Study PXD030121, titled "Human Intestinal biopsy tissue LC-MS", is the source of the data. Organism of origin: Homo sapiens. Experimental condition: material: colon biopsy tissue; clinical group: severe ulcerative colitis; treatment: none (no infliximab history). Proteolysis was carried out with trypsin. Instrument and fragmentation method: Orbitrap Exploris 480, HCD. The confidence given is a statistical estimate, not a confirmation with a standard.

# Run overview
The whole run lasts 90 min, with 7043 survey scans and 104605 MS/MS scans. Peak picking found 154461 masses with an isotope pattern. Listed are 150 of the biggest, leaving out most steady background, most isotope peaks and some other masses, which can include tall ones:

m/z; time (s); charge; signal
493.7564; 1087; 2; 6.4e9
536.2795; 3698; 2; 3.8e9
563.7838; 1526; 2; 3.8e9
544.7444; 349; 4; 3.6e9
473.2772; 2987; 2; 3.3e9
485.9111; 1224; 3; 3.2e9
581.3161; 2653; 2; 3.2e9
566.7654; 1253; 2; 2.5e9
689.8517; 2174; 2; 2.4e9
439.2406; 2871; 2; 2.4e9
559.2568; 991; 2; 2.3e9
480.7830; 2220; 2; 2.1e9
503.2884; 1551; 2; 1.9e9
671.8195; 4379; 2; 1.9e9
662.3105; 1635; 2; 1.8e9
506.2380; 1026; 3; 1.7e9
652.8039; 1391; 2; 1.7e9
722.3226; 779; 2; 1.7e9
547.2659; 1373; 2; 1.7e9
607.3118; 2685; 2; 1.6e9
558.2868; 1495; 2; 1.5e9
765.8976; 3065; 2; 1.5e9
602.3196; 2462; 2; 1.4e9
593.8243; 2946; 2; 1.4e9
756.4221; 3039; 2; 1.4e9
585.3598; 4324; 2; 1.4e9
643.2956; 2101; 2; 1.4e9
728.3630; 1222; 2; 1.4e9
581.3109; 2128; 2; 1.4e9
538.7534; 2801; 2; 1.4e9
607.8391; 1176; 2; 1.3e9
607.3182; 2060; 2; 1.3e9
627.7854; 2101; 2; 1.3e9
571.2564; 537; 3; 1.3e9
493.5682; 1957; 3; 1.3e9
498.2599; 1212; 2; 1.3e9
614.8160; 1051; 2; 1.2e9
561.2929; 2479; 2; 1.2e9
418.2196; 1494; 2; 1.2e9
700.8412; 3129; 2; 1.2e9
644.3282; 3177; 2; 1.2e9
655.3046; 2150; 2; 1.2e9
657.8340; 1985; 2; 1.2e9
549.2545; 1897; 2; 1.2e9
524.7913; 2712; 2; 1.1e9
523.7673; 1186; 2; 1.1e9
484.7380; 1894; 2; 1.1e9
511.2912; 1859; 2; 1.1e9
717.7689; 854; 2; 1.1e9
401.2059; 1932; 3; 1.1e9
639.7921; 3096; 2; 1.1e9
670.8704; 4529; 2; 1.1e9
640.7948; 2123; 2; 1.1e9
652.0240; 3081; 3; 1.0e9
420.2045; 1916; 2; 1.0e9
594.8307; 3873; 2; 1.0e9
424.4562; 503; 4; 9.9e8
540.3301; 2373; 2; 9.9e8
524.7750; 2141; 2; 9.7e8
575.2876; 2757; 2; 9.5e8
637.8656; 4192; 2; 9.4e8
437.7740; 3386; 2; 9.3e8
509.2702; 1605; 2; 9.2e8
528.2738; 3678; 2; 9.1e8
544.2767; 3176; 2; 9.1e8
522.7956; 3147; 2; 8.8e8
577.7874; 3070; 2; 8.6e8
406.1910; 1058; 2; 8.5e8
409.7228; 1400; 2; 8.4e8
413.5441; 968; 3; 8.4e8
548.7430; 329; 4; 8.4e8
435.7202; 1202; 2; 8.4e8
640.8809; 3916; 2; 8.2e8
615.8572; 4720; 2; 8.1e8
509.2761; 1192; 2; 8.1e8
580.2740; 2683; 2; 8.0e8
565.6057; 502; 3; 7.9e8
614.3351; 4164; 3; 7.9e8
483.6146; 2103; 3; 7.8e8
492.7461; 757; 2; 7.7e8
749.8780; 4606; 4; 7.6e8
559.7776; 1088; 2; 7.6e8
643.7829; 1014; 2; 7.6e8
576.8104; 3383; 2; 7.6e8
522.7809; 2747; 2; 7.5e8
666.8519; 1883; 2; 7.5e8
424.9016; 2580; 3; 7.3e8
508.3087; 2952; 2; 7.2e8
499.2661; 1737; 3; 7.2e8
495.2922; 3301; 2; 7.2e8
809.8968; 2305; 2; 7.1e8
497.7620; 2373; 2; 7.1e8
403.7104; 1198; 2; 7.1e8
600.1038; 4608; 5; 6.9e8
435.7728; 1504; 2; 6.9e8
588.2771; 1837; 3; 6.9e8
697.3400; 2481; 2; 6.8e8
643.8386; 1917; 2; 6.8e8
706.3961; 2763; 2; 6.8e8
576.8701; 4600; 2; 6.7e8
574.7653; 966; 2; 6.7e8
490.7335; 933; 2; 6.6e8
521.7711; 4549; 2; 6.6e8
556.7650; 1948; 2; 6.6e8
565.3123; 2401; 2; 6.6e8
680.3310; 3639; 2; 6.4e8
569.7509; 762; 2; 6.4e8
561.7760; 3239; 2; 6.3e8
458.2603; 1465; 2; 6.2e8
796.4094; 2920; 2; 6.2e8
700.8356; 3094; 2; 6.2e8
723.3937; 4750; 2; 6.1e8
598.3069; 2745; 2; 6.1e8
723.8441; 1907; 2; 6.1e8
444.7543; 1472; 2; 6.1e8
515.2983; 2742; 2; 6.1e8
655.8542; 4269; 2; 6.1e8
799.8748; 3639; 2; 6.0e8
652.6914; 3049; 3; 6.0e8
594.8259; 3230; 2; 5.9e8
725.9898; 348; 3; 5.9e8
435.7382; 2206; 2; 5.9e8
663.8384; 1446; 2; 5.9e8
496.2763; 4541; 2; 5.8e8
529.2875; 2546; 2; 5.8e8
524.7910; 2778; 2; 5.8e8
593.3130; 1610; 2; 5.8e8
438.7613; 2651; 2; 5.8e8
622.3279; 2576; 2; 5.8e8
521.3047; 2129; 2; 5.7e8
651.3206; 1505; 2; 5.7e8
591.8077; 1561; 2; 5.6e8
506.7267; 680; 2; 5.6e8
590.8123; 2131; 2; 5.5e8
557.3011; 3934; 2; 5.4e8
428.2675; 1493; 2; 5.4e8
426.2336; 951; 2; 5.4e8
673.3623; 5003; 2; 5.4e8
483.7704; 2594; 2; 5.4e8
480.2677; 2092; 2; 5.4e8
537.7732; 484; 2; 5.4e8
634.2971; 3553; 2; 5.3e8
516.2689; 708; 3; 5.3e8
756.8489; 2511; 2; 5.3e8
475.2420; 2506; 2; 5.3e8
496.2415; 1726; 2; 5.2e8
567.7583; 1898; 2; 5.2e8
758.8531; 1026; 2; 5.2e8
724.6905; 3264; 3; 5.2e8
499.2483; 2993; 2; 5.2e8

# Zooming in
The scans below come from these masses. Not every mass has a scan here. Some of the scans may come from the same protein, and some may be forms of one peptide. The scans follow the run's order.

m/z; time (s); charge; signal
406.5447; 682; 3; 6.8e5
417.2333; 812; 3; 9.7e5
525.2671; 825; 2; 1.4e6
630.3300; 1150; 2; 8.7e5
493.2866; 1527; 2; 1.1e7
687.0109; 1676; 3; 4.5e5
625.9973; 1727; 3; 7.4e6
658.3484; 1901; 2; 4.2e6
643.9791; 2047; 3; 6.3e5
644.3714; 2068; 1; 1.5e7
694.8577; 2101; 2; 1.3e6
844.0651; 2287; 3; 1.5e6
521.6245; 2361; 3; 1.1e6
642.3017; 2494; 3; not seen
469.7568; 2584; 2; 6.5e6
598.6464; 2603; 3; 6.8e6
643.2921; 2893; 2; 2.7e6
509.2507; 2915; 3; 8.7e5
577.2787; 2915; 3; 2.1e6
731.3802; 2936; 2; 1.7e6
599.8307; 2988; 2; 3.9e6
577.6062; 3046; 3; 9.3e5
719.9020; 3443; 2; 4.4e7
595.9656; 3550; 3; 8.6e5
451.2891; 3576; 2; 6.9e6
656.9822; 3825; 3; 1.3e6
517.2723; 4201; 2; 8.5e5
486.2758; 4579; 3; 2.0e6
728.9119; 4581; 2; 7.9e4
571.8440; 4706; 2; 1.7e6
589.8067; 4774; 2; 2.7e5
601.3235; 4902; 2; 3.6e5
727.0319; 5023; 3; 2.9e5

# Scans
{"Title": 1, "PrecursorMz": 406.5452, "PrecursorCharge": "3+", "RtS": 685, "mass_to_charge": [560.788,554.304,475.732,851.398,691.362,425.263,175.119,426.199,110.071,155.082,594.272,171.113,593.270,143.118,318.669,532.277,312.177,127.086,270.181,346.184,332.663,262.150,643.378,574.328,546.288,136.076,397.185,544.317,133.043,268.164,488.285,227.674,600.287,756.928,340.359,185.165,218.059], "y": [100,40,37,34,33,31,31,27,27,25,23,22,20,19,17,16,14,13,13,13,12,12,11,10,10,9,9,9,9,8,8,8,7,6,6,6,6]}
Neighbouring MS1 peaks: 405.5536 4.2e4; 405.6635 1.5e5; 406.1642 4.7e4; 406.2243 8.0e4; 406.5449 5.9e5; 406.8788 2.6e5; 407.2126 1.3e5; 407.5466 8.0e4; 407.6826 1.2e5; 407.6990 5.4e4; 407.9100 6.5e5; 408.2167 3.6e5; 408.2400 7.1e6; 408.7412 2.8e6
Fragment assignments: y1 = 175.12, y2 = 312.18, y3 = 425.26, y4 = 554.30, y5 = 691.36, y5 2+ = 346.18, y6 = 851.40, y6 2+ = 426.20, y7 2+ = 475.73, y8 2+ = 532.28, y9 2+ = 560.79, b2 = 155.08, b3 = 268.16, b6 2+ = 332.66, b7 2+ = 397.19, a2 = 127.09, int(GL-CO) = 143.12, int(GL) = 171.11, int(GLV) = 270.18, immonium H = 110.07, immonium C(cam) = 133.04
Match: PGLVC(cam)HELHR (very strong)
From: Collagen alpha-3(V) chain (COL5A3, P25940)

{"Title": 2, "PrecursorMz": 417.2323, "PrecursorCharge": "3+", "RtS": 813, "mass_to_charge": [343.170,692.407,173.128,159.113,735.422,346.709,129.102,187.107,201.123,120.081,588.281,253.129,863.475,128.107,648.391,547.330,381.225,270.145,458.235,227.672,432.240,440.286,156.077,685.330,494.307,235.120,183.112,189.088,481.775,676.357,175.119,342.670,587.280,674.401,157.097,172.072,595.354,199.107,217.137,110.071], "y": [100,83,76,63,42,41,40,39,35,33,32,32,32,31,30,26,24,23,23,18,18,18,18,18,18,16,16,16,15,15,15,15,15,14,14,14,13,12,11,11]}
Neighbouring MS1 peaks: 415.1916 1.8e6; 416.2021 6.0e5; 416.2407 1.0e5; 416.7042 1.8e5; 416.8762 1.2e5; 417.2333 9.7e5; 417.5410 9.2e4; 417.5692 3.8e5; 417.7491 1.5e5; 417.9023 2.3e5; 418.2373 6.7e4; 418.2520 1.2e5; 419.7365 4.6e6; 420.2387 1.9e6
Fragment assignments: y1 = 156.08, y2 = 253.13, y3 = 381.23, y4 = 494.31, y5 = 595.35, y6 = 692.41, y6 2+ = 346.71, y8 = 863.48, y8 2+ = 432.24, y9 2+ = 481.78, b2 = 201.12, y2-H2O = 235.12, y6-H2O = 674.40, b2-H2O = 183.11, b3-H2O = 270.15, a2 = 173.13, int(VG-CO) = 129.10, int(VG) = 157.10, int(SV-CO) = 159.11, int(GN) = 172.07, int(SV) = 187.11, int(TS) = 189.09, int(PT) = 199.11, int(PTIK) = 440.29, immonium H = 110.07
Match: VTSVGNPTIKPH (very strong)
From: Rho guanine nucleotide exchange factor 7 (ARHGEF7, Q14155)

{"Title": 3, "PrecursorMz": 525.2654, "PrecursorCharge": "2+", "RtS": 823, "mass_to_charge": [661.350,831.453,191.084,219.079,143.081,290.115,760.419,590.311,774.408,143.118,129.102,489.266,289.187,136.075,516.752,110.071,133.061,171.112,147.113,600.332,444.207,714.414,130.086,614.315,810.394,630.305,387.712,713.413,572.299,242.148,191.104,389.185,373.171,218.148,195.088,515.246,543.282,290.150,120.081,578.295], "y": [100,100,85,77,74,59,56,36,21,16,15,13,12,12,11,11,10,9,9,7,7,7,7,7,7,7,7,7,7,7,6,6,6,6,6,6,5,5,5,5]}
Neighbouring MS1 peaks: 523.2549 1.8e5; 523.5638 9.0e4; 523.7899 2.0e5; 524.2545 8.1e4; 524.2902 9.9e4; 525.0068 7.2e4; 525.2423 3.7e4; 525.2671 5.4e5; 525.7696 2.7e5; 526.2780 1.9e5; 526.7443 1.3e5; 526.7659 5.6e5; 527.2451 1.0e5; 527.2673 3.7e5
Fragment assignments: y1 = 147.11, y2 = 218.15, y3 = 289.19, y5 = 489.27, y6 = 590.31, y7 = 661.35, y8 = 760.42, y9 = 831.45, b2 = 219.08, b3 = 290.12, b4 = 389.19, y1-H2O = 129.10, y1-NH3 = 130.09, y6-H2O = 572.30, a2 = 191.08, parent-NH3 2+ = 516.75, int(AA) = 143.08, int(AV-CO) = 143.12, int(AV) = 171.11, int(AVA) = 242.15, int(ATAE) = 373.17
Match: SMAVATAEAAK (very strong)
From: Maltase-glucoamylase (MGAM, O43451)

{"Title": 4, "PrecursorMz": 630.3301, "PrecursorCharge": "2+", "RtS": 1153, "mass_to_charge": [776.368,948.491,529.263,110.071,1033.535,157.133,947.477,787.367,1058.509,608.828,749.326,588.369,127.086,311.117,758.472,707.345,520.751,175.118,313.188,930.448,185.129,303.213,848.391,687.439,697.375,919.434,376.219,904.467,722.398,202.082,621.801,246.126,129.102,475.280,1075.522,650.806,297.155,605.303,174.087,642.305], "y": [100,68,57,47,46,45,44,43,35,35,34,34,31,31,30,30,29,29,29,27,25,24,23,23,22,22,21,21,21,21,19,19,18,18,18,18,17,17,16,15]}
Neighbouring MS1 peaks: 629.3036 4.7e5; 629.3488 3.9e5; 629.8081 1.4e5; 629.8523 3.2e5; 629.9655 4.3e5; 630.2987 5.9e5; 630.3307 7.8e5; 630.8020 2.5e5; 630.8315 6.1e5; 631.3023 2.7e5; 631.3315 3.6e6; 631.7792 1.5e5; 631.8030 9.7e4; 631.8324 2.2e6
Fragment assignments: y1 = 175.12, y5 = 605.30, y7 = 776.37, y8 = 947.48, y9 = 1075.52, b2 = 185.13, b3 = 313.19, y8-NH3 = 930.45, y9-NH3 = 1058.51, y9-H2O 2+ = 529.26, a2 = 157.13
Match: AIQK(carb)GNMEVAR (strong)
From: Charged multivesicular body protein 1b (CHMP1B, Q7LBR1)

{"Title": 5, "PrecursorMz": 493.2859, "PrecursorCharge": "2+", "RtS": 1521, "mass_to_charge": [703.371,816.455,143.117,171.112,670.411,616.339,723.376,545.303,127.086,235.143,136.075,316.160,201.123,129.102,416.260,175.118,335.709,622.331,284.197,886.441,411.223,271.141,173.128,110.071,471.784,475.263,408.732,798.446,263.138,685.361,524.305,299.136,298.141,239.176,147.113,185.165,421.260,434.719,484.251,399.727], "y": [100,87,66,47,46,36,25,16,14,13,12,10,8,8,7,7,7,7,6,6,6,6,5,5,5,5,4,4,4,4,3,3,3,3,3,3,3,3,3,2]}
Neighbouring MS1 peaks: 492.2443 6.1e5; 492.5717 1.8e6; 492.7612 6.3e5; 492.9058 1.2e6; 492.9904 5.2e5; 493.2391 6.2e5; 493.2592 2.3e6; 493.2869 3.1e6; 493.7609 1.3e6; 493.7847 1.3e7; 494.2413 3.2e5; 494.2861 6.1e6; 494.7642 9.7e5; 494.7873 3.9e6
Fragment assignments: y1 = 147.11, y6 = 670.41, y6 2+ = 335.71, y7 2+ = 421.26, b3 = 316.16, b5 = 484.25, y1-H2O = 129.10, b3-NH3 = 299.14, b6-H2O 2+ = 298.14, b8-H2O 2+ = 411.22
Match: SGK(carb)PAELLK (weak)
From: Transketolase (TKT, P29401), if the peptide is right

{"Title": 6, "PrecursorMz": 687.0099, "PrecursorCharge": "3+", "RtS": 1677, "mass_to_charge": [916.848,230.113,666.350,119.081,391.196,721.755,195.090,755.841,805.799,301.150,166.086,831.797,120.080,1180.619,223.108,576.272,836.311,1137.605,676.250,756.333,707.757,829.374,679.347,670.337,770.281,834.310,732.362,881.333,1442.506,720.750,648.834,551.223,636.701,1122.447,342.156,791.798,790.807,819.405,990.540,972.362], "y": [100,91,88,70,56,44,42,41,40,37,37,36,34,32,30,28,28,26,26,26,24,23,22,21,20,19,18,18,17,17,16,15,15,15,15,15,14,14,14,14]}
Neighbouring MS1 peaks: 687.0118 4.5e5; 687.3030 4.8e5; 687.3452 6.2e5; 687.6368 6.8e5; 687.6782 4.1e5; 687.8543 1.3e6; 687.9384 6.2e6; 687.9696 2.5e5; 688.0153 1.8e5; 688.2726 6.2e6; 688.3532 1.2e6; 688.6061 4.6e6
Fragment assignments: y5 = 576.27, y7 = 732.36, y8 = 819.41
Match: WKPSQSLPTTNSGVSAQDR (weak)
From: Enhancer of filamentation 1 (NEDD9, Q14511), if the peptide is right

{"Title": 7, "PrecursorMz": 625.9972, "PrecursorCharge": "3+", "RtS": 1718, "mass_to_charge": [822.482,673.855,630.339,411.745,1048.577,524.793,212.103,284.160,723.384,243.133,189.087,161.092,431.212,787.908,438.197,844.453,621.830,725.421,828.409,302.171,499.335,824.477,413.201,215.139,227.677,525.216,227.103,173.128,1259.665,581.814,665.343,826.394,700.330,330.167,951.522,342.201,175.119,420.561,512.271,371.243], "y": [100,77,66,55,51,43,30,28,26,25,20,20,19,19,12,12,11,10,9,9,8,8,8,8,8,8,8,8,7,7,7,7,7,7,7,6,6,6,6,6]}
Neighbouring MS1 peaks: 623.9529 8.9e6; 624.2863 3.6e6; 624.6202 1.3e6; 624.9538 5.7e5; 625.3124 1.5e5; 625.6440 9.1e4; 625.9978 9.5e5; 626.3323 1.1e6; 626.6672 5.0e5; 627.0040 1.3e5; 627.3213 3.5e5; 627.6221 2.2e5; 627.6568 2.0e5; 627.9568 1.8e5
Fragment assignments: y1 = 175.12, y3 = 371.24, y4 = 499.34, y7 = 822.48, y7 2+ = 411.75, y8 = 951.52, y9 = 1048.58, y9 2+ = 524.79, y10 2+ = 581.81, y11 = 1259.67, y11 2+ = 630.34, y12 2+ = 673.86, y13 2+ = 723.38, y14 2+ = 787.91, y15 2+ = 844.45, b2 = 189.09, b3 = 302.17, b4 = 431.21, b8 = 828.41, y11-NH3 2+ = 621.83, y12-NH3 2+ = 665.34, b3-H2O = 284.16, b4-H2O = 413.20, b5-H2O = 512.27, a2 = 161.09, int(PN) = 212.10, int(LE-CO) = 215.14, int(PE) = 227.10, int(LE) = 243.13, int(SLE) = 330.17, int(LEV) = 342.20, int(PNPE) = 438.20
Match: TSLEVSPNPEPPEKPVR (very strong)
From: Bridging integrator 2 (BIN2, Q9UBW5)

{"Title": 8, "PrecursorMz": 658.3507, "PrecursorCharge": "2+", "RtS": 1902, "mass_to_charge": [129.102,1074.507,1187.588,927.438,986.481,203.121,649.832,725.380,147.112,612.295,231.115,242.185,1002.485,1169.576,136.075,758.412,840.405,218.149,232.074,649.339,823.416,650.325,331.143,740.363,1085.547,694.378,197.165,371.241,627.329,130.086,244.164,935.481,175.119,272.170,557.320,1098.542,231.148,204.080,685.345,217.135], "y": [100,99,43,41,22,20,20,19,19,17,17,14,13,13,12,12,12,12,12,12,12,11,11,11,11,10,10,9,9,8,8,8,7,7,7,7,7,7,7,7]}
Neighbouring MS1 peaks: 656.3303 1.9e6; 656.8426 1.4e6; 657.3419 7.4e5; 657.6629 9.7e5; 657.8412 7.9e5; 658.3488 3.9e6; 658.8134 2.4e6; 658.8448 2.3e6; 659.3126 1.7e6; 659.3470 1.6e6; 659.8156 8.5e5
Fragment assignments: y1 = 147.11, y2 = 218.15, y6 = 612.30, y7 = 725.38, y8 = 840.41, y9 = 927.44, y10 = 1074.51, y11 = 1187.59, b2 = 242.19, b9 = 935.48, b10 = 1098.54, b11 = 1169.58, y1-H2O = 129.10, y1-NH3 = 130.09, b3-H2O = 371.24, parent-H2O 2+ = 649.34, parent-NH3 2+ = 649.83, immonium Y = 136.08
Match: KLFSDLGSSYAK (very strong)
From: Protein FAM3D (FAM3D, Q96BQ1)

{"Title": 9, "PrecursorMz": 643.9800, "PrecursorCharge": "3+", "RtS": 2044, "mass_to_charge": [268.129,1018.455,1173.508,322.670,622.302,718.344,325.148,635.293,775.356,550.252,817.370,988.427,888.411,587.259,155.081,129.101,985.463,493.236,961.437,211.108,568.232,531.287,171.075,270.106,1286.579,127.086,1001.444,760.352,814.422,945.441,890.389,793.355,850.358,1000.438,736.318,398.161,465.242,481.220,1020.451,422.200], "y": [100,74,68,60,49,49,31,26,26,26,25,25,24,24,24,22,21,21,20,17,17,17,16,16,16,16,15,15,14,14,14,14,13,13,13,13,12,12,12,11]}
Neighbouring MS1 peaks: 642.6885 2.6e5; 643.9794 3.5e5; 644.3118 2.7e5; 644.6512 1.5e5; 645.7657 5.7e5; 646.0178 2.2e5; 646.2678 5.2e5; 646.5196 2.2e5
Fragment assignments: y5 = 531.29, y6 2+ = 322.67, y8 = 814.42, y18 2+ = 888.41, b2 = 155.08, b3 = 268.13, b4 = 325.15, b5 = 422.20, b11 = 988.43, b13 = 1173.51, b14 = 1286.58, a2 = 127.09
Match: GPP(ox)GPP(ox)GPP(ox)GEQGLP(ox)GLEGR (very weak)
From: Collagen alpha-3(V) chain (COL5A3, P25940), if the peptide is right

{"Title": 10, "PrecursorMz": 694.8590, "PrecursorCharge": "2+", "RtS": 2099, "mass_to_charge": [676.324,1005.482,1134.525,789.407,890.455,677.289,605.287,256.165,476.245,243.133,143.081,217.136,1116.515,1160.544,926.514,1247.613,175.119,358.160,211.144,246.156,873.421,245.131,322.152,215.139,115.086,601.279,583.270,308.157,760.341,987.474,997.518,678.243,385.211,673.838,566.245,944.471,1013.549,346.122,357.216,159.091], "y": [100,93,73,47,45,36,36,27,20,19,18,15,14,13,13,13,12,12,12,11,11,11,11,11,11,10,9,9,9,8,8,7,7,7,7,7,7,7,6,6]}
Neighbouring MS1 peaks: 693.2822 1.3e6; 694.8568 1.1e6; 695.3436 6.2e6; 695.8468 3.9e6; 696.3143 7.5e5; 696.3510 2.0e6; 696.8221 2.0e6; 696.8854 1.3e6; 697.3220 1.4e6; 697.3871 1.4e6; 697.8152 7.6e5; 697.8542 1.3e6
Fragment assignments: y1 = 175.12, y8 = 926.51, y9 = 1013.55, b2 = 245.13, b8 = 944.47, b3-H2O = 358.16, a2 = 217.14
Match: MIMSPVK(carb)NNVGR (very weak)
From: Protein FAM3D (FAM3D, Q96BQ1), if the peptide is right

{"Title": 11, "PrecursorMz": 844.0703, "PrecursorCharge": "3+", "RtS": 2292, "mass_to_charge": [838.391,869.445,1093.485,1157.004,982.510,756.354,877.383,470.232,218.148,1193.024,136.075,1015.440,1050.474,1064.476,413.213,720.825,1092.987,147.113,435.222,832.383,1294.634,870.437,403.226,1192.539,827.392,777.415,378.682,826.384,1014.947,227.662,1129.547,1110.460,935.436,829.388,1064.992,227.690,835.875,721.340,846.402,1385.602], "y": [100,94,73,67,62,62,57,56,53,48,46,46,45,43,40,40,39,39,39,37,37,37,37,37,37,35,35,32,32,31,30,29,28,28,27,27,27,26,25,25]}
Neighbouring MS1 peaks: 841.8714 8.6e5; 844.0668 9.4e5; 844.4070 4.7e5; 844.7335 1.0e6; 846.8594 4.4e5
Fragment assignments: y1 = 147.11, y2 = 218.15, y4 = 403.23, y7 = 777.42, y12 = 1385.60, y19 2+ = 1093.49, b7 = 756.35, b7 2+ = 378.68, b8 = 869.45, b8 2+ = 435.22, b9 = 982.51, b15 2+ = 877.38, b17 2+ = 1014.95, b18 2+ = 1064.48, b19 2+ = 1092.99, b20 2+ = 1157.00, b21 2+ = 1192.54, parent-NH3 3+ = 838.39, int(QVGQ) = 413.21, int(SRPE) = 470.23, immonium Y = 136.08, b17 2+ M+1 = 1015.44
Match: TSRPENAIIYNNNEDFQVGQAK, carrying a sodium ion in place of a proton (+21.982 Da) at an undetermined site (weak)
From: Transketolase (TKT, P29401), if the peptide is right

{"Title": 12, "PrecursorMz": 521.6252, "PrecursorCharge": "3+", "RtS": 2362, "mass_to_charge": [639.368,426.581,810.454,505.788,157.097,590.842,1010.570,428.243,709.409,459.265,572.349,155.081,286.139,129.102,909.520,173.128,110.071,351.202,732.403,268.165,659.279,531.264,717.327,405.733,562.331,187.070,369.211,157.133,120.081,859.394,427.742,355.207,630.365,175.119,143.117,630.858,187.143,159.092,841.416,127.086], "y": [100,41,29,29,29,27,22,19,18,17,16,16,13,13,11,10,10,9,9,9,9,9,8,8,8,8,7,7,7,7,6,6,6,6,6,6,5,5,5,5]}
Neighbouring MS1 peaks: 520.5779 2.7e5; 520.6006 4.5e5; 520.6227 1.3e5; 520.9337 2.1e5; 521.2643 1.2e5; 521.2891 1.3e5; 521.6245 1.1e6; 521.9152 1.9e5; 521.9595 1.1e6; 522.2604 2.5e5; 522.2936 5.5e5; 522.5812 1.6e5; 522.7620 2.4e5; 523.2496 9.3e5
Fragment assignments: y1 = 175.12, y4 = 459.27, y5 = 572.35, y6 = 709.41, y6 2+ = 355.21, y7 = 810.45, y7 2+ = 405.73, y8 = 909.52, y9 = 1010.57, y9 2+ = 505.79, y10 2+ = 562.33, y11 2+ = 590.84, y12 2+ = 639.37, y12 3+ = 426.58, y14 2+ = 732.40, b2 = 157.10, b3 = 286.14, y12-H2O 2+ = 630.37, y12-NH3 2+ = 630.86, a2 = 129.10, int(PG-CO) = 127.09, int(PG) = 155.08, int(GE) = 187.07, int(PGI) = 268.17, int(PGIT) = 369.21, immonium H = 110.07
Match: VGEPGITVTHLAVNR (very strong)
From: Transketolase (TKT, P29401)

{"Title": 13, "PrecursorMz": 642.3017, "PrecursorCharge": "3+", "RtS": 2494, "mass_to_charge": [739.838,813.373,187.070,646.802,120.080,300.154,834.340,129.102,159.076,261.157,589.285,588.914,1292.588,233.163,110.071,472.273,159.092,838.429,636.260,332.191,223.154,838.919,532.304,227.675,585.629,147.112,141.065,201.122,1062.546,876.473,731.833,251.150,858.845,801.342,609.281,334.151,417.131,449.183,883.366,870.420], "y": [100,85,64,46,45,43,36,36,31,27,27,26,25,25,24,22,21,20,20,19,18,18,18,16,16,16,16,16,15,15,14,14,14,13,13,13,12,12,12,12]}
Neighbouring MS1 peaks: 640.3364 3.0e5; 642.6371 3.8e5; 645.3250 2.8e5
Fragment assignments: y1 = 147.11, y2 = 261.16, y3 = 332.19, y5 = 532.30, y8 = 876.47, y10 = 1062.55, y11 2+ = 589.29, y12 = 1292.59, y12 2+ = 646.80, y13 2+ = 739.84, y14 2+ = 813.37, b2 = 187.07, b3 = 300.15, y1-H2O = 129.10, a2 = 159.08, int(TV) = 201.12, int(FW) = 334.15, int(FWD) = 449.18, immonium F = 120.08, immonium W = 159.09
Match: GELFWDN(deam)GETKDTVANK (very strong)
From: Maltase-glucoamylase (MGAM, O43451)

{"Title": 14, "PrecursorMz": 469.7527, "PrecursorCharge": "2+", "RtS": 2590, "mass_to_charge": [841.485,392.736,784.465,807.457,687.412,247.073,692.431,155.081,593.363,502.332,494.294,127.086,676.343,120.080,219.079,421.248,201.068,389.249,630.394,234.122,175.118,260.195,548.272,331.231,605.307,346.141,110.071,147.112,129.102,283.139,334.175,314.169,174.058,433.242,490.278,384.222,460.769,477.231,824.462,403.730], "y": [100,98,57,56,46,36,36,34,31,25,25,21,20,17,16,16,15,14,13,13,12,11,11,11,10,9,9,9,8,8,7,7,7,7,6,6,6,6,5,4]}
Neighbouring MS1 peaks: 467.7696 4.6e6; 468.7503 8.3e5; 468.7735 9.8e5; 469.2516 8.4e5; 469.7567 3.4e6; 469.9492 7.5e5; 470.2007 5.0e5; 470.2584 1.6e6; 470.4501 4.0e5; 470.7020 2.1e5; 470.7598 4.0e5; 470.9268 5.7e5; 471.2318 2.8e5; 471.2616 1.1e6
Fragment assignments: y1 = 147.11, y2 = 260.20, y3 = 331.23, y4 = 494.29, y5 = 593.36, y6 = 692.43, y7 = 807.46, b2 = 247.07, b3 = 346.14, y1-H2O = 129.10, a2 = 219.08, int(DVV) = 314.17, int(VYA) = 334.18, int(VVYA) = 433.24, int(DVVY) = 477.23
Match: MDVVYALK (very strong)
From: Histone H4 (H4C1, P62805)

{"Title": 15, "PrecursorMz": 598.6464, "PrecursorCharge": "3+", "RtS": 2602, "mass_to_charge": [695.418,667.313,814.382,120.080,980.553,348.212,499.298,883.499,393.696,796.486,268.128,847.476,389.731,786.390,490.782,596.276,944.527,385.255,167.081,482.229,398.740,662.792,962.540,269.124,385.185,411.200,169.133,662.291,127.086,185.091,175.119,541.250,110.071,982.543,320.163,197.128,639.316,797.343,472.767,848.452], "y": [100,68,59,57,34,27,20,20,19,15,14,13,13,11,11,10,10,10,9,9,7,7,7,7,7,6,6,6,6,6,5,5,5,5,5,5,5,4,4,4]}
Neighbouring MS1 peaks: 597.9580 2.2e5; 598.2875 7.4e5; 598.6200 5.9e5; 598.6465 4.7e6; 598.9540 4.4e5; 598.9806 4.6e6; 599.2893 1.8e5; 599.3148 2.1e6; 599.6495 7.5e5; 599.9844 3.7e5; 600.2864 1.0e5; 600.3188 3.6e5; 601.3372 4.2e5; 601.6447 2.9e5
Fragment assignments: y1 = 175.12, y3 = 385.26, y4 = 499.30, y6 = 695.42, y6 2+ = 348.21, y7 2+ = 398.74, y8 = 883.50, y9 = 980.55, y9 2+ = 490.78, b4 = 411.20, b5 = 482.23, b6 = 596.28, b7 = 667.31, b8 = 814.38, y7-H2O 2+ = 389.73, y9-H2O = 962.54, b11-H2O 2+ = 541.25, b13-H2O 2+ = 639.32, a8 = 786.39, int(PS-H2O) = 167.08, int(PV-CO) = 169.13, int(PS) = 185.09, int(PV) = 197.13, immonium H = 110.07, immonium F = 120.08
Match: SSVHANAFPSTPVNPLR (very strong)
From: Maltase-glucoamylase (MGAM, O43451)

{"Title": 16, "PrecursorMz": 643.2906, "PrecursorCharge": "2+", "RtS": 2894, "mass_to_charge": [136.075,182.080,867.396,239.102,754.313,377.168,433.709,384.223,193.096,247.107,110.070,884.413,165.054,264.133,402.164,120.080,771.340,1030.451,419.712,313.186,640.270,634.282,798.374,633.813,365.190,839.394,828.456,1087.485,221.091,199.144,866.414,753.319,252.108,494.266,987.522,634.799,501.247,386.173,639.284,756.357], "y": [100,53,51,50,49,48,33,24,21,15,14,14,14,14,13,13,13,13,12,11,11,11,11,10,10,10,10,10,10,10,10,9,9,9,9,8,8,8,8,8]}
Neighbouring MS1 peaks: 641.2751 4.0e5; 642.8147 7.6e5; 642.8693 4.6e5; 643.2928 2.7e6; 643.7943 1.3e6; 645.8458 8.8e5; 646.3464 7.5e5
Fragment assignments: y1 = 182.08, y2 = 239.10, y3 = 402.16, b6 = 771.34, b6 2+ = 386.17, y2-H2O = 221.09, b5-H2O = 639.28, b5-NH3 = 640.27, b6-NH3 = 754.31, b6-H2O 2+ = 377.17, b7-H2O = 866.41, b7-NH3 = 867.40, b7-H2O 2+ = 433.71, b8-NH3 = 1030.45, b9-NH3 = 1087.49, a2 = 264.13, parent-H2O 2+ = 634.28, int(HN) = 252.11, int(IHN) = 365.19, immonium H = 110.07, immonium Y = 136.08
Match: QYDIHNLYGY (moderate)
From: Maltase-glucoamylase (MGAM, O43451), if the peptide is right

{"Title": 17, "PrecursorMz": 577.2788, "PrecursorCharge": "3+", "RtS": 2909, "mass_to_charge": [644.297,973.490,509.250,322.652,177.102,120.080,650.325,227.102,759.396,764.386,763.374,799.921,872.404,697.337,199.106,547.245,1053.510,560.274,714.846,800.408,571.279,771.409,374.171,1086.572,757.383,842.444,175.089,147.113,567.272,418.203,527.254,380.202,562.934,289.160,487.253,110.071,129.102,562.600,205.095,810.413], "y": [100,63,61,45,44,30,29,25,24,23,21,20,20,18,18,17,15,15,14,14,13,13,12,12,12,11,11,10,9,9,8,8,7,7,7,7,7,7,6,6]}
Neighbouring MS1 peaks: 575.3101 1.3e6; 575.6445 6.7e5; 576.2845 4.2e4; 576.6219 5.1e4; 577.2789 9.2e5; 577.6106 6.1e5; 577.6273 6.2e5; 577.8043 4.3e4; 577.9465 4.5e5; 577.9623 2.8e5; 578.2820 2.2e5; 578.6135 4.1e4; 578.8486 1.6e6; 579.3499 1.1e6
Fragment assignments: y1 = 147.11, y5 = 560.27, y6 = 697.34, y7 = 810.41, y9 = 1053.51, y9 2+ = 527.25, y11 2+ = 650.33, y12 2+ = 714.85, y13 2+ = 763.37, y13 3+ = 509.25, b2 = 205.10, y1-H2O = 129.10, a2 = 177.10, parent-H2O 3+ = 571.28, int(FPE) = 374.17, immonium H = 110.07, immonium F = 120.08
Match: GFPEFVNELHNNGQK (very strong)
From: Maltase-glucoamylase (MGAM, O43451)

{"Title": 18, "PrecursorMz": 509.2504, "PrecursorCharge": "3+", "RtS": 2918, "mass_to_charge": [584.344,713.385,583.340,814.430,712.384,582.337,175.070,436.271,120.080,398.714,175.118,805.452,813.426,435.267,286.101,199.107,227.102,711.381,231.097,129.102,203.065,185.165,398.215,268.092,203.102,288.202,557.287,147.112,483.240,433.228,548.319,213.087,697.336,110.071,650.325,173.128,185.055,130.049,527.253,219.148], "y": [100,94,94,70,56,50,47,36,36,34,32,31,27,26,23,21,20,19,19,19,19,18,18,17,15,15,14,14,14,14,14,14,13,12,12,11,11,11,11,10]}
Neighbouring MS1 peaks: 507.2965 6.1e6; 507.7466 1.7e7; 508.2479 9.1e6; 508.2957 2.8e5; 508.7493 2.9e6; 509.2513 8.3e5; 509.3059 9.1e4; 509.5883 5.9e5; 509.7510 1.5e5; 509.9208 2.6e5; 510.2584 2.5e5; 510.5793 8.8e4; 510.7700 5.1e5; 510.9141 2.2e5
Relative to scan 17, this peptide measures about 204.09 Da lighter. Recurring here: that scan's y1, y6, y9 2+ and y11 2+.
Fragment assignments: y1 = 147.11, y6 = 697.34, y9 2+ = 527.25, y11 2+ = 650.33, b2 = 227.10, y1-H2O = 129.10, a2 = 199.11, immonium H = 110.07, immonium F = 120.08
Match: PEFVNELHNNGQK (moderate)
From: Maltase-glucoamylase (MGAM, O43451), if the peptide is right

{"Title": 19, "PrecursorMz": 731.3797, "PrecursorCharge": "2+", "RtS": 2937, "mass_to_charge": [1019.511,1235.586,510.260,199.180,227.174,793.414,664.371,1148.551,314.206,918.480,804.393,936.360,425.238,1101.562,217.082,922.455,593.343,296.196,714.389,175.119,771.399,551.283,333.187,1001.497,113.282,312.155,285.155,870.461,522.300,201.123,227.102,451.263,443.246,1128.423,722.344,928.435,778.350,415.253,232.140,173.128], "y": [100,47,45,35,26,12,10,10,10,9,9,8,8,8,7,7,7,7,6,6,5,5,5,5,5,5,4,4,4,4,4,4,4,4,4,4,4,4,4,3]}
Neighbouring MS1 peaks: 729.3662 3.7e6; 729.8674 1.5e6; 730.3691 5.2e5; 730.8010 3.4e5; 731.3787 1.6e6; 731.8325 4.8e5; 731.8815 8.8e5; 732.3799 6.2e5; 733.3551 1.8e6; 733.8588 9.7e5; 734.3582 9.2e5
Fragment assignments: y1 = 175.12, y3 = 451.26, y4 = 522.30, y5 = 593.34, y6 = 664.37, y7 = 793.41, y8 = 922.46, y9 = 1019.51, y9 2+ = 510.26, y10 = 1148.55, y11 = 1235.59, b2 = 227.17, b3 = 314.21, b4 = 443.25, y9-H2O = 1001.50, b3-H2O = 296.20, b4-H2O = 425.24, a2 = 199.18, a4 = 415.25, int(LS-CO) = 173.13, int(LS) = 201.12, int(SE) = 217.08, int(EP) = 227.10
Match: LLSEPEEAAALYR (very strong)
From: Acylamino-acid-releasing enzyme (APEH, P13798)

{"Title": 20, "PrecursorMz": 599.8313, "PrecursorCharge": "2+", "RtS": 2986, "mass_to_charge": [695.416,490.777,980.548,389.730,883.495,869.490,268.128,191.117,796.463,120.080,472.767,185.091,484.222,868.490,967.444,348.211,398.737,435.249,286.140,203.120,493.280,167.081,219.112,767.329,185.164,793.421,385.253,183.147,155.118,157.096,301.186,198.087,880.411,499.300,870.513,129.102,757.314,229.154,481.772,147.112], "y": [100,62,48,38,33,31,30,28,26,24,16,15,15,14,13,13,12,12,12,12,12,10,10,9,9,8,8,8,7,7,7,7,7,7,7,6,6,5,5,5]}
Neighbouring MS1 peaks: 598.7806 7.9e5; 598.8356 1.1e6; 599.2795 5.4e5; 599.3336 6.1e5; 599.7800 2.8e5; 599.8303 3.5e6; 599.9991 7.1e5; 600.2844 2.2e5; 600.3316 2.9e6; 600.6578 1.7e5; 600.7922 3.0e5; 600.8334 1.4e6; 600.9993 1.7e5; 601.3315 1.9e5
Compared with scan 15, this peptide measures about 595.27 Da lighter. The peaks in common include scan 15's y3, y4, y6, y6 2+, y7 2+, y8, y9 and y9 2+. Moved by the same mass: that scan's b8 to 219.11 (b2 here).
Fragment assignments: y3 = 385.25, y4 = 499.30, y6 = 695.42, y6 2+ = 348.21, y7 = 796.46, y7 2+ = 398.74, y8 = 883.50, y9 = 980.55, y9 2+ = 490.78, b2 = 219.11, y7-H2O 2+ = 389.73, y9-H2O 2+ = 481.77, a2 = 191.12, int(PS-CO) = 157.10, int(PS-H2O) = 167.08, int(PS) = 185.09, int(PST-H2O) = 268.13, int(PST) = 286.14, immonium F = 120.08
Match: AFPSTPVNPLR (very strong)
From: Maltase-glucoamylase (MGAM, O43451)

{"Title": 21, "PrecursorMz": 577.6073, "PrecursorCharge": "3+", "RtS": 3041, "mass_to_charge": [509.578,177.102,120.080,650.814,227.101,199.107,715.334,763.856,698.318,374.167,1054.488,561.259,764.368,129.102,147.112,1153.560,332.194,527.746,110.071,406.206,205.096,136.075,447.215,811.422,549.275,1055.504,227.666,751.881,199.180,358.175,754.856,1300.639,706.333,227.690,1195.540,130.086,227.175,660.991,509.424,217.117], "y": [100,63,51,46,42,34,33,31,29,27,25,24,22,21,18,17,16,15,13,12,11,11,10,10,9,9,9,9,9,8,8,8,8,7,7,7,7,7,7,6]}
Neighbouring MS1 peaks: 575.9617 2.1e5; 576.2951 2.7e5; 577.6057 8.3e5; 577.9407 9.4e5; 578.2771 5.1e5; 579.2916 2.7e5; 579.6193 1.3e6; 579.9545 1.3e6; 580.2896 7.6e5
Relative to scan 17, the neutral mass is about 0.99 Da heavier. The peaks in common include that scan's b2 and y1. Shifted by that mass, divided by the ion's charge: that scan's y5 to 561.26, y6 to 698.32, y9 to 1054.49, y9 2+ to 527.75, y11 2+ to 650.81.
Fragment assignments: y1 = 147.11, y3 = 332.19, y4 = 447.22, y5 = 561.26, y6 = 698.32, y7 2+ = 406.21, y9 = 1054.49, y9 2+ = 527.75, y10 = 1153.56, y11 = 1300.64, y11 2+ = 650.81, y12 2+ = 715.33, y13 2+ = 763.86, y13 3+ = 509.58, b2 = 205.10, y1-H2O = 129.10, y1-NH3 = 130.09, y12-H2O 2+ = 706.33, y13-H2O 2+ = 754.86, a2 = 177.10, int(PE-CO) = 199.11, int(PE) = 227.10, int(FPE) = 374.17, immonium H = 110.07, immonium F = 120.08
Match: GFPEFVNELHNN(deam)GQK (very strong)
From: Maltase-glucoamylase (MGAM, O43451)

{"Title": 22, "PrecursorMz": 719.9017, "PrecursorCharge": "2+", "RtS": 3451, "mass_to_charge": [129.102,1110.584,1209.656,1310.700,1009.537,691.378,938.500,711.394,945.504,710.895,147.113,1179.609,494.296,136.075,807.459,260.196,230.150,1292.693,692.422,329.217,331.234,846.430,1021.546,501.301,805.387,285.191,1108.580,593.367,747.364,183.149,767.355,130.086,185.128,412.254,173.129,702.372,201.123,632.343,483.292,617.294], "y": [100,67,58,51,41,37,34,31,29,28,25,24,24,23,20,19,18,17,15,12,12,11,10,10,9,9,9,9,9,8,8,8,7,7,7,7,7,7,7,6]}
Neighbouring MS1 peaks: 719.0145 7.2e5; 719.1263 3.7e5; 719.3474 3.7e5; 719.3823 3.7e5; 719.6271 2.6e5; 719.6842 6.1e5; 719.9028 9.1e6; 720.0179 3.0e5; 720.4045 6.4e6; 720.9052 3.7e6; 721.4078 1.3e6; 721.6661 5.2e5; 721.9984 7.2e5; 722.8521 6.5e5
Relative to scan 14, the neutral mass is about 500.30 Da heavier. The peaks in common include scan 14's y1, y2, y3, y4, y5 and y7. Shifted by that mass: scan 14's b2 to 747.36 (b7 here), b3 to 846.43 (b8 here).
Fragment assignments: y1 = 147.11, y2 = 260.20, y3 = 331.23, y4 = 494.30, y5 = 593.37, y7 = 807.46, y8 = 938.50, y9 = 1009.54, y10 = 1110.58, y11 = 1209.66, y12 = 1310.70, b2 = 230.15, b3 = 329.22, b5 = 501.30, b6 = 632.34, b7 = 747.36, b8 = 846.43, b9 = 945.50, b10 = 1108.58, b11 = 1179.61, b12 = 1292.69, y1-H2O = 129.10, y1-NH3 = 130.09, b4-H2O = 412.25, b5-H2O = 483.29, parent-H2O 2+ = 710.90, parent-NH3 2+ = 711.39, int(TV-CO) = 173.13, int(AL) = 185.13, int(TV) = 201.12, immonium Y = 136.08
Match: KTVTAMDVVYALK (very strong)
From: Histone H4 (H4C1, P62805)

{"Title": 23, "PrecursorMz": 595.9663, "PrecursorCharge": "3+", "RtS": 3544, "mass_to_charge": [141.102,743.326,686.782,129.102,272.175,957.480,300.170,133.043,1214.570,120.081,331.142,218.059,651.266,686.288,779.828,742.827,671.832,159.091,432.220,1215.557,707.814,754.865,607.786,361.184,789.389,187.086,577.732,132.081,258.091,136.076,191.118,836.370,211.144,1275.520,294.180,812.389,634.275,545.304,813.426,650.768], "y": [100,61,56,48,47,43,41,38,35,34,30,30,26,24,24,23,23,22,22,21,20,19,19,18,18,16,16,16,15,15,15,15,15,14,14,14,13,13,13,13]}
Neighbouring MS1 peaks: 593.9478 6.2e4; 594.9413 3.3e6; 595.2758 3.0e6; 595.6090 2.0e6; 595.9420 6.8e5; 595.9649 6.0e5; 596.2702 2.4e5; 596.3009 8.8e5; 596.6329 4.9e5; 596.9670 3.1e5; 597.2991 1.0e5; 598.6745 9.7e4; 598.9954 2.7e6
Fragment assignments: y2 = 294.18, y6 = 789.39, y8 = 957.48, y10 = 1214.57, y10 2+ = 607.79, y11 2+ = 671.83, y14 2+ = 813.43, b2 = 218.06, b3 = 331.14, y1-H2O = 129.10, a1 = 133.04, immonium F = 120.08, immonium Y = 136.08
Match: C(cam)GLIKPC(cam)PANYFAFK (very strong)
From: Protein FAM3D (FAM3D, Q96BQ1)

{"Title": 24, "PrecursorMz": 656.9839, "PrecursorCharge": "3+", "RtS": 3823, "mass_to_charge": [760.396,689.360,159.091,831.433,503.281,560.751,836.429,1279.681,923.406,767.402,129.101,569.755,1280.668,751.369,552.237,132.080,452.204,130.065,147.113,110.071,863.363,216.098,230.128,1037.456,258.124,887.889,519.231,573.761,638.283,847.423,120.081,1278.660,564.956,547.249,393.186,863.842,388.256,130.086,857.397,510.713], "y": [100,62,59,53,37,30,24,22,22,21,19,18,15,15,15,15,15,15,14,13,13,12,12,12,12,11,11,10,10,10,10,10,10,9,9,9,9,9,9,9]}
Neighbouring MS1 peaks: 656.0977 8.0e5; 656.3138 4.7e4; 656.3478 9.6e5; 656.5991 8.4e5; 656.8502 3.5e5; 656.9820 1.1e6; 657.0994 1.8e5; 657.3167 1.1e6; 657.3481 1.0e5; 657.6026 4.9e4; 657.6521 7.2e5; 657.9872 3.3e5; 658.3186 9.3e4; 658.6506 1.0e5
Fragment assignments: y1 = 147.11, y3 = 388.26, y4 = 503.28, y5 = 689.36, y6 = 760.40, y7 = 831.43, b2 = 258.12, b4 = 452.20, b5 = 638.28, b6 = 751.37, b8 = 923.41, b9 = 1037.46, b9 2+ = 519.23, b10 2+ = 569.76, y1-H2O = 129.10, y1-NH3 = 130.09, b9-NH3 2+ = 510.71, b10-H2O 2+ = 560.75, a2 = 230.13, int(NT) = 216.10, immonium H = 110.07, immonium W = 159.09
Match: WAGHWLGDNTAAWDQLK (very strong)
From: Maltase-glucoamylase (MGAM, O43451)

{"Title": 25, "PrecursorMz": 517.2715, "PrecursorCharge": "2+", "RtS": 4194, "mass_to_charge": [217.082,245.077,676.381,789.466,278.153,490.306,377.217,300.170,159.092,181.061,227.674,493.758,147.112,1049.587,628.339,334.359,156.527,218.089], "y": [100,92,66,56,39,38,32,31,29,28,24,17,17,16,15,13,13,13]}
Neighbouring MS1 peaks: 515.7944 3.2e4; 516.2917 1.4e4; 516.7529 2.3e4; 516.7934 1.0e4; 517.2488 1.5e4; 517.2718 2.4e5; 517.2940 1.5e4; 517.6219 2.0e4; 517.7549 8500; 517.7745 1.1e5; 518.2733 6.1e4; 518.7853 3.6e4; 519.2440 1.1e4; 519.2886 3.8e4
Fragment assignments: y1 = 147.11, y2 = 278.15, y3 = 377.22, y4 = 490.31, y5 = 676.38, y6 = 789.47, b2 = 245.08, a2 = 217.08, int(LW) = 300.17, immonium W = 159.09
Match: DELWLVMK (very strong)
From: Serine/threonine-protein kinase OSR1 (OXSR1, O95747) (or a close relative)

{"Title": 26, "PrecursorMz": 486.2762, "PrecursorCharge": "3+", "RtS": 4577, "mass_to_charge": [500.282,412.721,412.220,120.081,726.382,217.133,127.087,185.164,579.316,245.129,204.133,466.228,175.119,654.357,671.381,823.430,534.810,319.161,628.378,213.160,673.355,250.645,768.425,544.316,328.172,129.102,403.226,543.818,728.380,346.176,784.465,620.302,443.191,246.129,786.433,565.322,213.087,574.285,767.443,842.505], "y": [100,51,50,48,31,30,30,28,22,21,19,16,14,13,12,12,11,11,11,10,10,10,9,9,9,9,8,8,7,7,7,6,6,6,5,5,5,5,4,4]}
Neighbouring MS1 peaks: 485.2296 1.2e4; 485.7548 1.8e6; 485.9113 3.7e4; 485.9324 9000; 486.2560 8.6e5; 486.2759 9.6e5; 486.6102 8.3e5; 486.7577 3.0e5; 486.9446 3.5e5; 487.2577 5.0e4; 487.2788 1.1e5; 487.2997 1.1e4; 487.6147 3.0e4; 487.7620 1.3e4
Fragment assignments: y1 = 175.12, y3 = 403.23, y4 = 500.28, y4 2+ = 250.65, y5 = 671.38, y6 = 784.47, y9 2+ = 565.32, b2 = 213.16, b6 = 673.36, b7 = 786.43, y5-NH3 = 654.36, y6-NH3 = 767.44, b7-H2O = 768.43, a2 = 185.16, int(DP) = 213.09, int(PF-CO) = 217.13, int(PF) = 245.13, int(PFT) = 346.18, immonium F = 120.08
Match: VLDPFTIK(carb)PLDR (strong)
From: Transketolase (TKT, P29401)

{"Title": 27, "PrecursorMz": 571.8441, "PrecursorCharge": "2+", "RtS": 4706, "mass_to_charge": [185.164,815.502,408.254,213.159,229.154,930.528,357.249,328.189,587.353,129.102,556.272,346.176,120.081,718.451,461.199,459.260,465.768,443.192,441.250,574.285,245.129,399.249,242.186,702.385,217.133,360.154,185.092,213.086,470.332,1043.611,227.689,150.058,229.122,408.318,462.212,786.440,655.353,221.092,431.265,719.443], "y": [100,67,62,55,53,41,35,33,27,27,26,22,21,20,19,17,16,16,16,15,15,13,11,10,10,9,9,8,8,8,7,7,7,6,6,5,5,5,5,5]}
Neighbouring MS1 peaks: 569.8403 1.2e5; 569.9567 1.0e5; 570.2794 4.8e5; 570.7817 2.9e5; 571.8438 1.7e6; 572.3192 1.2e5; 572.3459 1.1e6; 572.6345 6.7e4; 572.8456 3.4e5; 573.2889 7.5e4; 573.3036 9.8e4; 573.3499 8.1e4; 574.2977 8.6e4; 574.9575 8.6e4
Compared with scan 26, the neutral mass is about 314.13 Da lighter. The peaks in common include that scan's b2 and b7. Shifted by that mass, divided by the ion's charge: scan 26's y5 to 357.25 (y3 here), y6 to 470.33 (y4 here), y9 2+ to 408.25 (y7 2+ here).
Fragment assignments: y2 = 229.15, y3 = 357.25, y4 = 470.33, y6 = 718.45, y7 = 815.50, y7 2+ = 408.25, y8 = 930.53, y8 2+ = 465.77, y9 = 1043.61, b2 = 213.16, b3 = 328.19, b7 = 786.44, y7-H2O 2+ = 399.25, a2 = 185.16, int(DP-CO) = 185.09, int(DP) = 213.09, int(PF-CO) = 217.13, int(IK) = 242.19, int(PF) = 245.13, int(PFT) = 346.18, int(DPF) = 360.15, int(PFTI) = 459.26, int(DPFT) = 461.20, int(PFTIK) = 587.35, immonium F = 120.08
Match: VLDPFTIKPL (strong); or VIDPFTIKPL (very weak)
The sequence fits with Ile and with Leu.
From: Transketolase (TKT, P29401) (or a close relative)

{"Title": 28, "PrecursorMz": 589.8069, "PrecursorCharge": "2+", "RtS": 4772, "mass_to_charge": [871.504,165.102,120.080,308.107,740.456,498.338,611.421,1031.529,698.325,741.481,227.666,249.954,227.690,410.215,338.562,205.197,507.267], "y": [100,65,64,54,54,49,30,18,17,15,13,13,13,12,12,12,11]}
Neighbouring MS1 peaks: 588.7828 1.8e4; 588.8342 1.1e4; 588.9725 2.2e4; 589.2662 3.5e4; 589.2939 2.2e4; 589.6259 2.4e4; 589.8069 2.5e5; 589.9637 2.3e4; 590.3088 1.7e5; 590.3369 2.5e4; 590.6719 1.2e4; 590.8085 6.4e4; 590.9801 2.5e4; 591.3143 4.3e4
Fragment assignments: y4 = 498.34, y5 = 611.42, y6 = 740.46, y7 = 871.50, y8 = 1031.53, b2 = 308.11, y8-H2O 2+ = 507.27, immonium F = 120.08
Match: FC(cam)MELPLLR (very strong)
From: Protein NLRC5 (NLRC5, Q86WI3)

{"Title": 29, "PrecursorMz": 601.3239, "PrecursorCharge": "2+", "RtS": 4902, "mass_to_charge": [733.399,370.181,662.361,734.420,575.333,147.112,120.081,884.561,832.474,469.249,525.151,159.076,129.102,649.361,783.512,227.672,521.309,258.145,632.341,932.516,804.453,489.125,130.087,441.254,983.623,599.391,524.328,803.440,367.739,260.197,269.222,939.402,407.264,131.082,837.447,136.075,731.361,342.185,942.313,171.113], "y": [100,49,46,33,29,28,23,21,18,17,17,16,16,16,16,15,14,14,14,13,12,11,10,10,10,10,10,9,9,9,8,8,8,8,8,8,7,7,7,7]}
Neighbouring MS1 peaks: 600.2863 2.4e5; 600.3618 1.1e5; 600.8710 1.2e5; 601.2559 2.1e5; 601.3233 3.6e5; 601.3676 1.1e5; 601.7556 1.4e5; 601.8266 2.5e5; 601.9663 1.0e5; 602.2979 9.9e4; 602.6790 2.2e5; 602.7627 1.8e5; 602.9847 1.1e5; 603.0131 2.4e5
Fragment assignments: y5 = 575.33, y6 = 662.36, y7 = 733.40, y8 = 832.47, b3 = 370.18, b4 = 469.25, y10-NH3 2+ = 521.31, a3 = 342.19, a4 = 441.25, int(AS-CO) = 131.08, int(AS) = 159.08, int(VA) = 171.11, int(VAS) = 258.15, immonium F = 120.08
Match: C(pyrocam)ILVASPGFVR (weak)
From: Protein pelota homolog (PELO, Q9BRX2), if the peptide is right

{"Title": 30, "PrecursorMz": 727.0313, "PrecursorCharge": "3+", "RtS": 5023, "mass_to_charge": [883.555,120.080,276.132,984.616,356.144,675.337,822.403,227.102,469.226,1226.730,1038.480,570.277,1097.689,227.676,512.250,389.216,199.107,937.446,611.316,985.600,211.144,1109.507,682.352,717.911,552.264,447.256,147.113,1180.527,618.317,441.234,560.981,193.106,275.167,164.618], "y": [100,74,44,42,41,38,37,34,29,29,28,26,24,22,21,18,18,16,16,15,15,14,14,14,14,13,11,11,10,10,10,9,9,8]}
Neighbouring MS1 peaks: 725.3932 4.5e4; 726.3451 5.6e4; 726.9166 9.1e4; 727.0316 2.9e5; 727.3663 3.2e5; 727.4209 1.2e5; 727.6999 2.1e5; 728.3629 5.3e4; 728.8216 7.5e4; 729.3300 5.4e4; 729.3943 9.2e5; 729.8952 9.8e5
Fragment assignments: y1 = 147.11, y2 = 275.17, y5 = 618.32, y6 = 675.34, y7 = 822.40, y8 = 937.45, y8 2+ = 469.23, y9 = 1038.48, y10 = 1109.51, b3 = 276.13, b4 = 389.22, int(PLWD) = 512.25, int(PLWDV) = 611.32, int(PLWDVA) = 682.35, immonium F = 120.08
Match: AGFLPLWDVAATDFGQTNQK (very strong)
From: Collagen alpha-3(V) chain (COL5A3, P25940)

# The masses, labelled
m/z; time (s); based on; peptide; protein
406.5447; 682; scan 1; PGLVC(cam)HELHR; COL5A3
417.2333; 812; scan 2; VTSVGNPTIKPH; ARHGEF7
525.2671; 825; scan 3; SMAVATAEAAK; MGAM
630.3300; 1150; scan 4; AIQK(carb)GNMEVAR; CHMP1B
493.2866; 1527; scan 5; SGK(carb)PAELLK (only a guess); TKT, if the peptide is right
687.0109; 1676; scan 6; WKPSQSLPTTNSGVSAQDR (uncertain); NEDD9, if the peptide is right
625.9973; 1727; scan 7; TSLEVSPNPEPPEKPVR; BIN2
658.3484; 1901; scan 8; KLFSDLGSSYAK; FAM3D
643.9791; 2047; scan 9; GPP(ox)GPP(ox)GPP(ox)GEQGLP(ox)GLEGR (only a guess); COL5A3, if the peptide is right
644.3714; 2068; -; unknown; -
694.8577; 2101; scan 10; MIMSPVK(carb)NNVGR (only a guess); FAM3D, if the peptide is right
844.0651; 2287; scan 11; TSRPENAIIYNNNEDFQVGQAK + a sodium ion in place of a proton (+21.982 Da) (site open) (only a guess); TKT, if the peptide is right
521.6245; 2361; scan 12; VGEPGITVTHLAVNR; TKT
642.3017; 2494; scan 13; GELFWDN(deam)GETKDTVANK; MGAM
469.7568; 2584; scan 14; MDVVYALK; H4C1
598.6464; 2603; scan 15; SSVHANAFPSTPVNPLR; MGAM
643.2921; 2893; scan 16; QYDIHNLYGY (uncertain); MGAM, if the peptide is right
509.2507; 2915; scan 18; PEFVNELHNNGQK (uncertain); MGAM, if the peptide is right
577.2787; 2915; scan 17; GFPEFVNELHNNGQK; MGAM
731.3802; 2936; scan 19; LLSEPEEAAALYR; APEH
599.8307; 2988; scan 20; AFPSTPVNPLR; MGAM
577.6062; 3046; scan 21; GFPEFVNELHNN(deam)GQK; MGAM
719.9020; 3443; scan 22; KTVTAMDVVYALK; H4C1
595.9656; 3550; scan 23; C(cam)GLIKPC(cam)PANYFAFK; FAM3D
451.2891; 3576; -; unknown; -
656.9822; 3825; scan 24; WAGHWLGDNTAAWDQLK; MGAM
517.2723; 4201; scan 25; DELWLVMK; OXSR1 (or a close relative)
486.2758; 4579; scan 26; VLDPFTIK(carb)PLDR; TKT
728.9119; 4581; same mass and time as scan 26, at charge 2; VLDPFTIK(carb)PLDR; TKT
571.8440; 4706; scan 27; VLDPFTIKPL; TKT (or a close relative)
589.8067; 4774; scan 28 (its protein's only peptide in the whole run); FC(cam)MELPLLR; NLRC5 (rests on one peptide)
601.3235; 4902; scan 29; C(pyrocam)ILVASPGFVR (only a guess); PELO, if the peptide is right
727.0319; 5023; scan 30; AGFLPLWDVAATDFGQTNQK; COL5A3

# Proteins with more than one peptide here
- Scans 1 and 30: 2 peptides of Collagen alpha-3(V) chain (COL5A3, P25940). These scans cover residues 1540-1549 and 1714-1733 of its 1745 residues. Scan 9 may belong here too.
- Scans 3, 13, 15, 17, 20, 21 and 24: 6 peptides of Maltase-glucoamylase (MGAM, O43451). These scans cover residues 432-446, 589-599, 852-868, 1029-1039, 1519-1535 and 1919-1935 of its 2753 residues. Scans 16 and 18 may belong here too.
- Scans 8 and 23: 2 peptides of Protein FAM3D (FAM3D, Q96BQ1). These scans cover residues 55-69 and 160-171 of its 224 residues. Scan 10 may belong here too.
- Scans 12, 26 and 27: 3 peptides of Transketolase (TKT, P29401). These scans cover residues 531-542 and 577-591 of its 623 residues. 1 of the peptides could also come from a close relative. Scans 5 and 11 may belong here too.
- Scans 14 and 22: 2 peptides of Histone H4 (H4C1, P62805). These scans cover residues 80-92 of its 103 residues.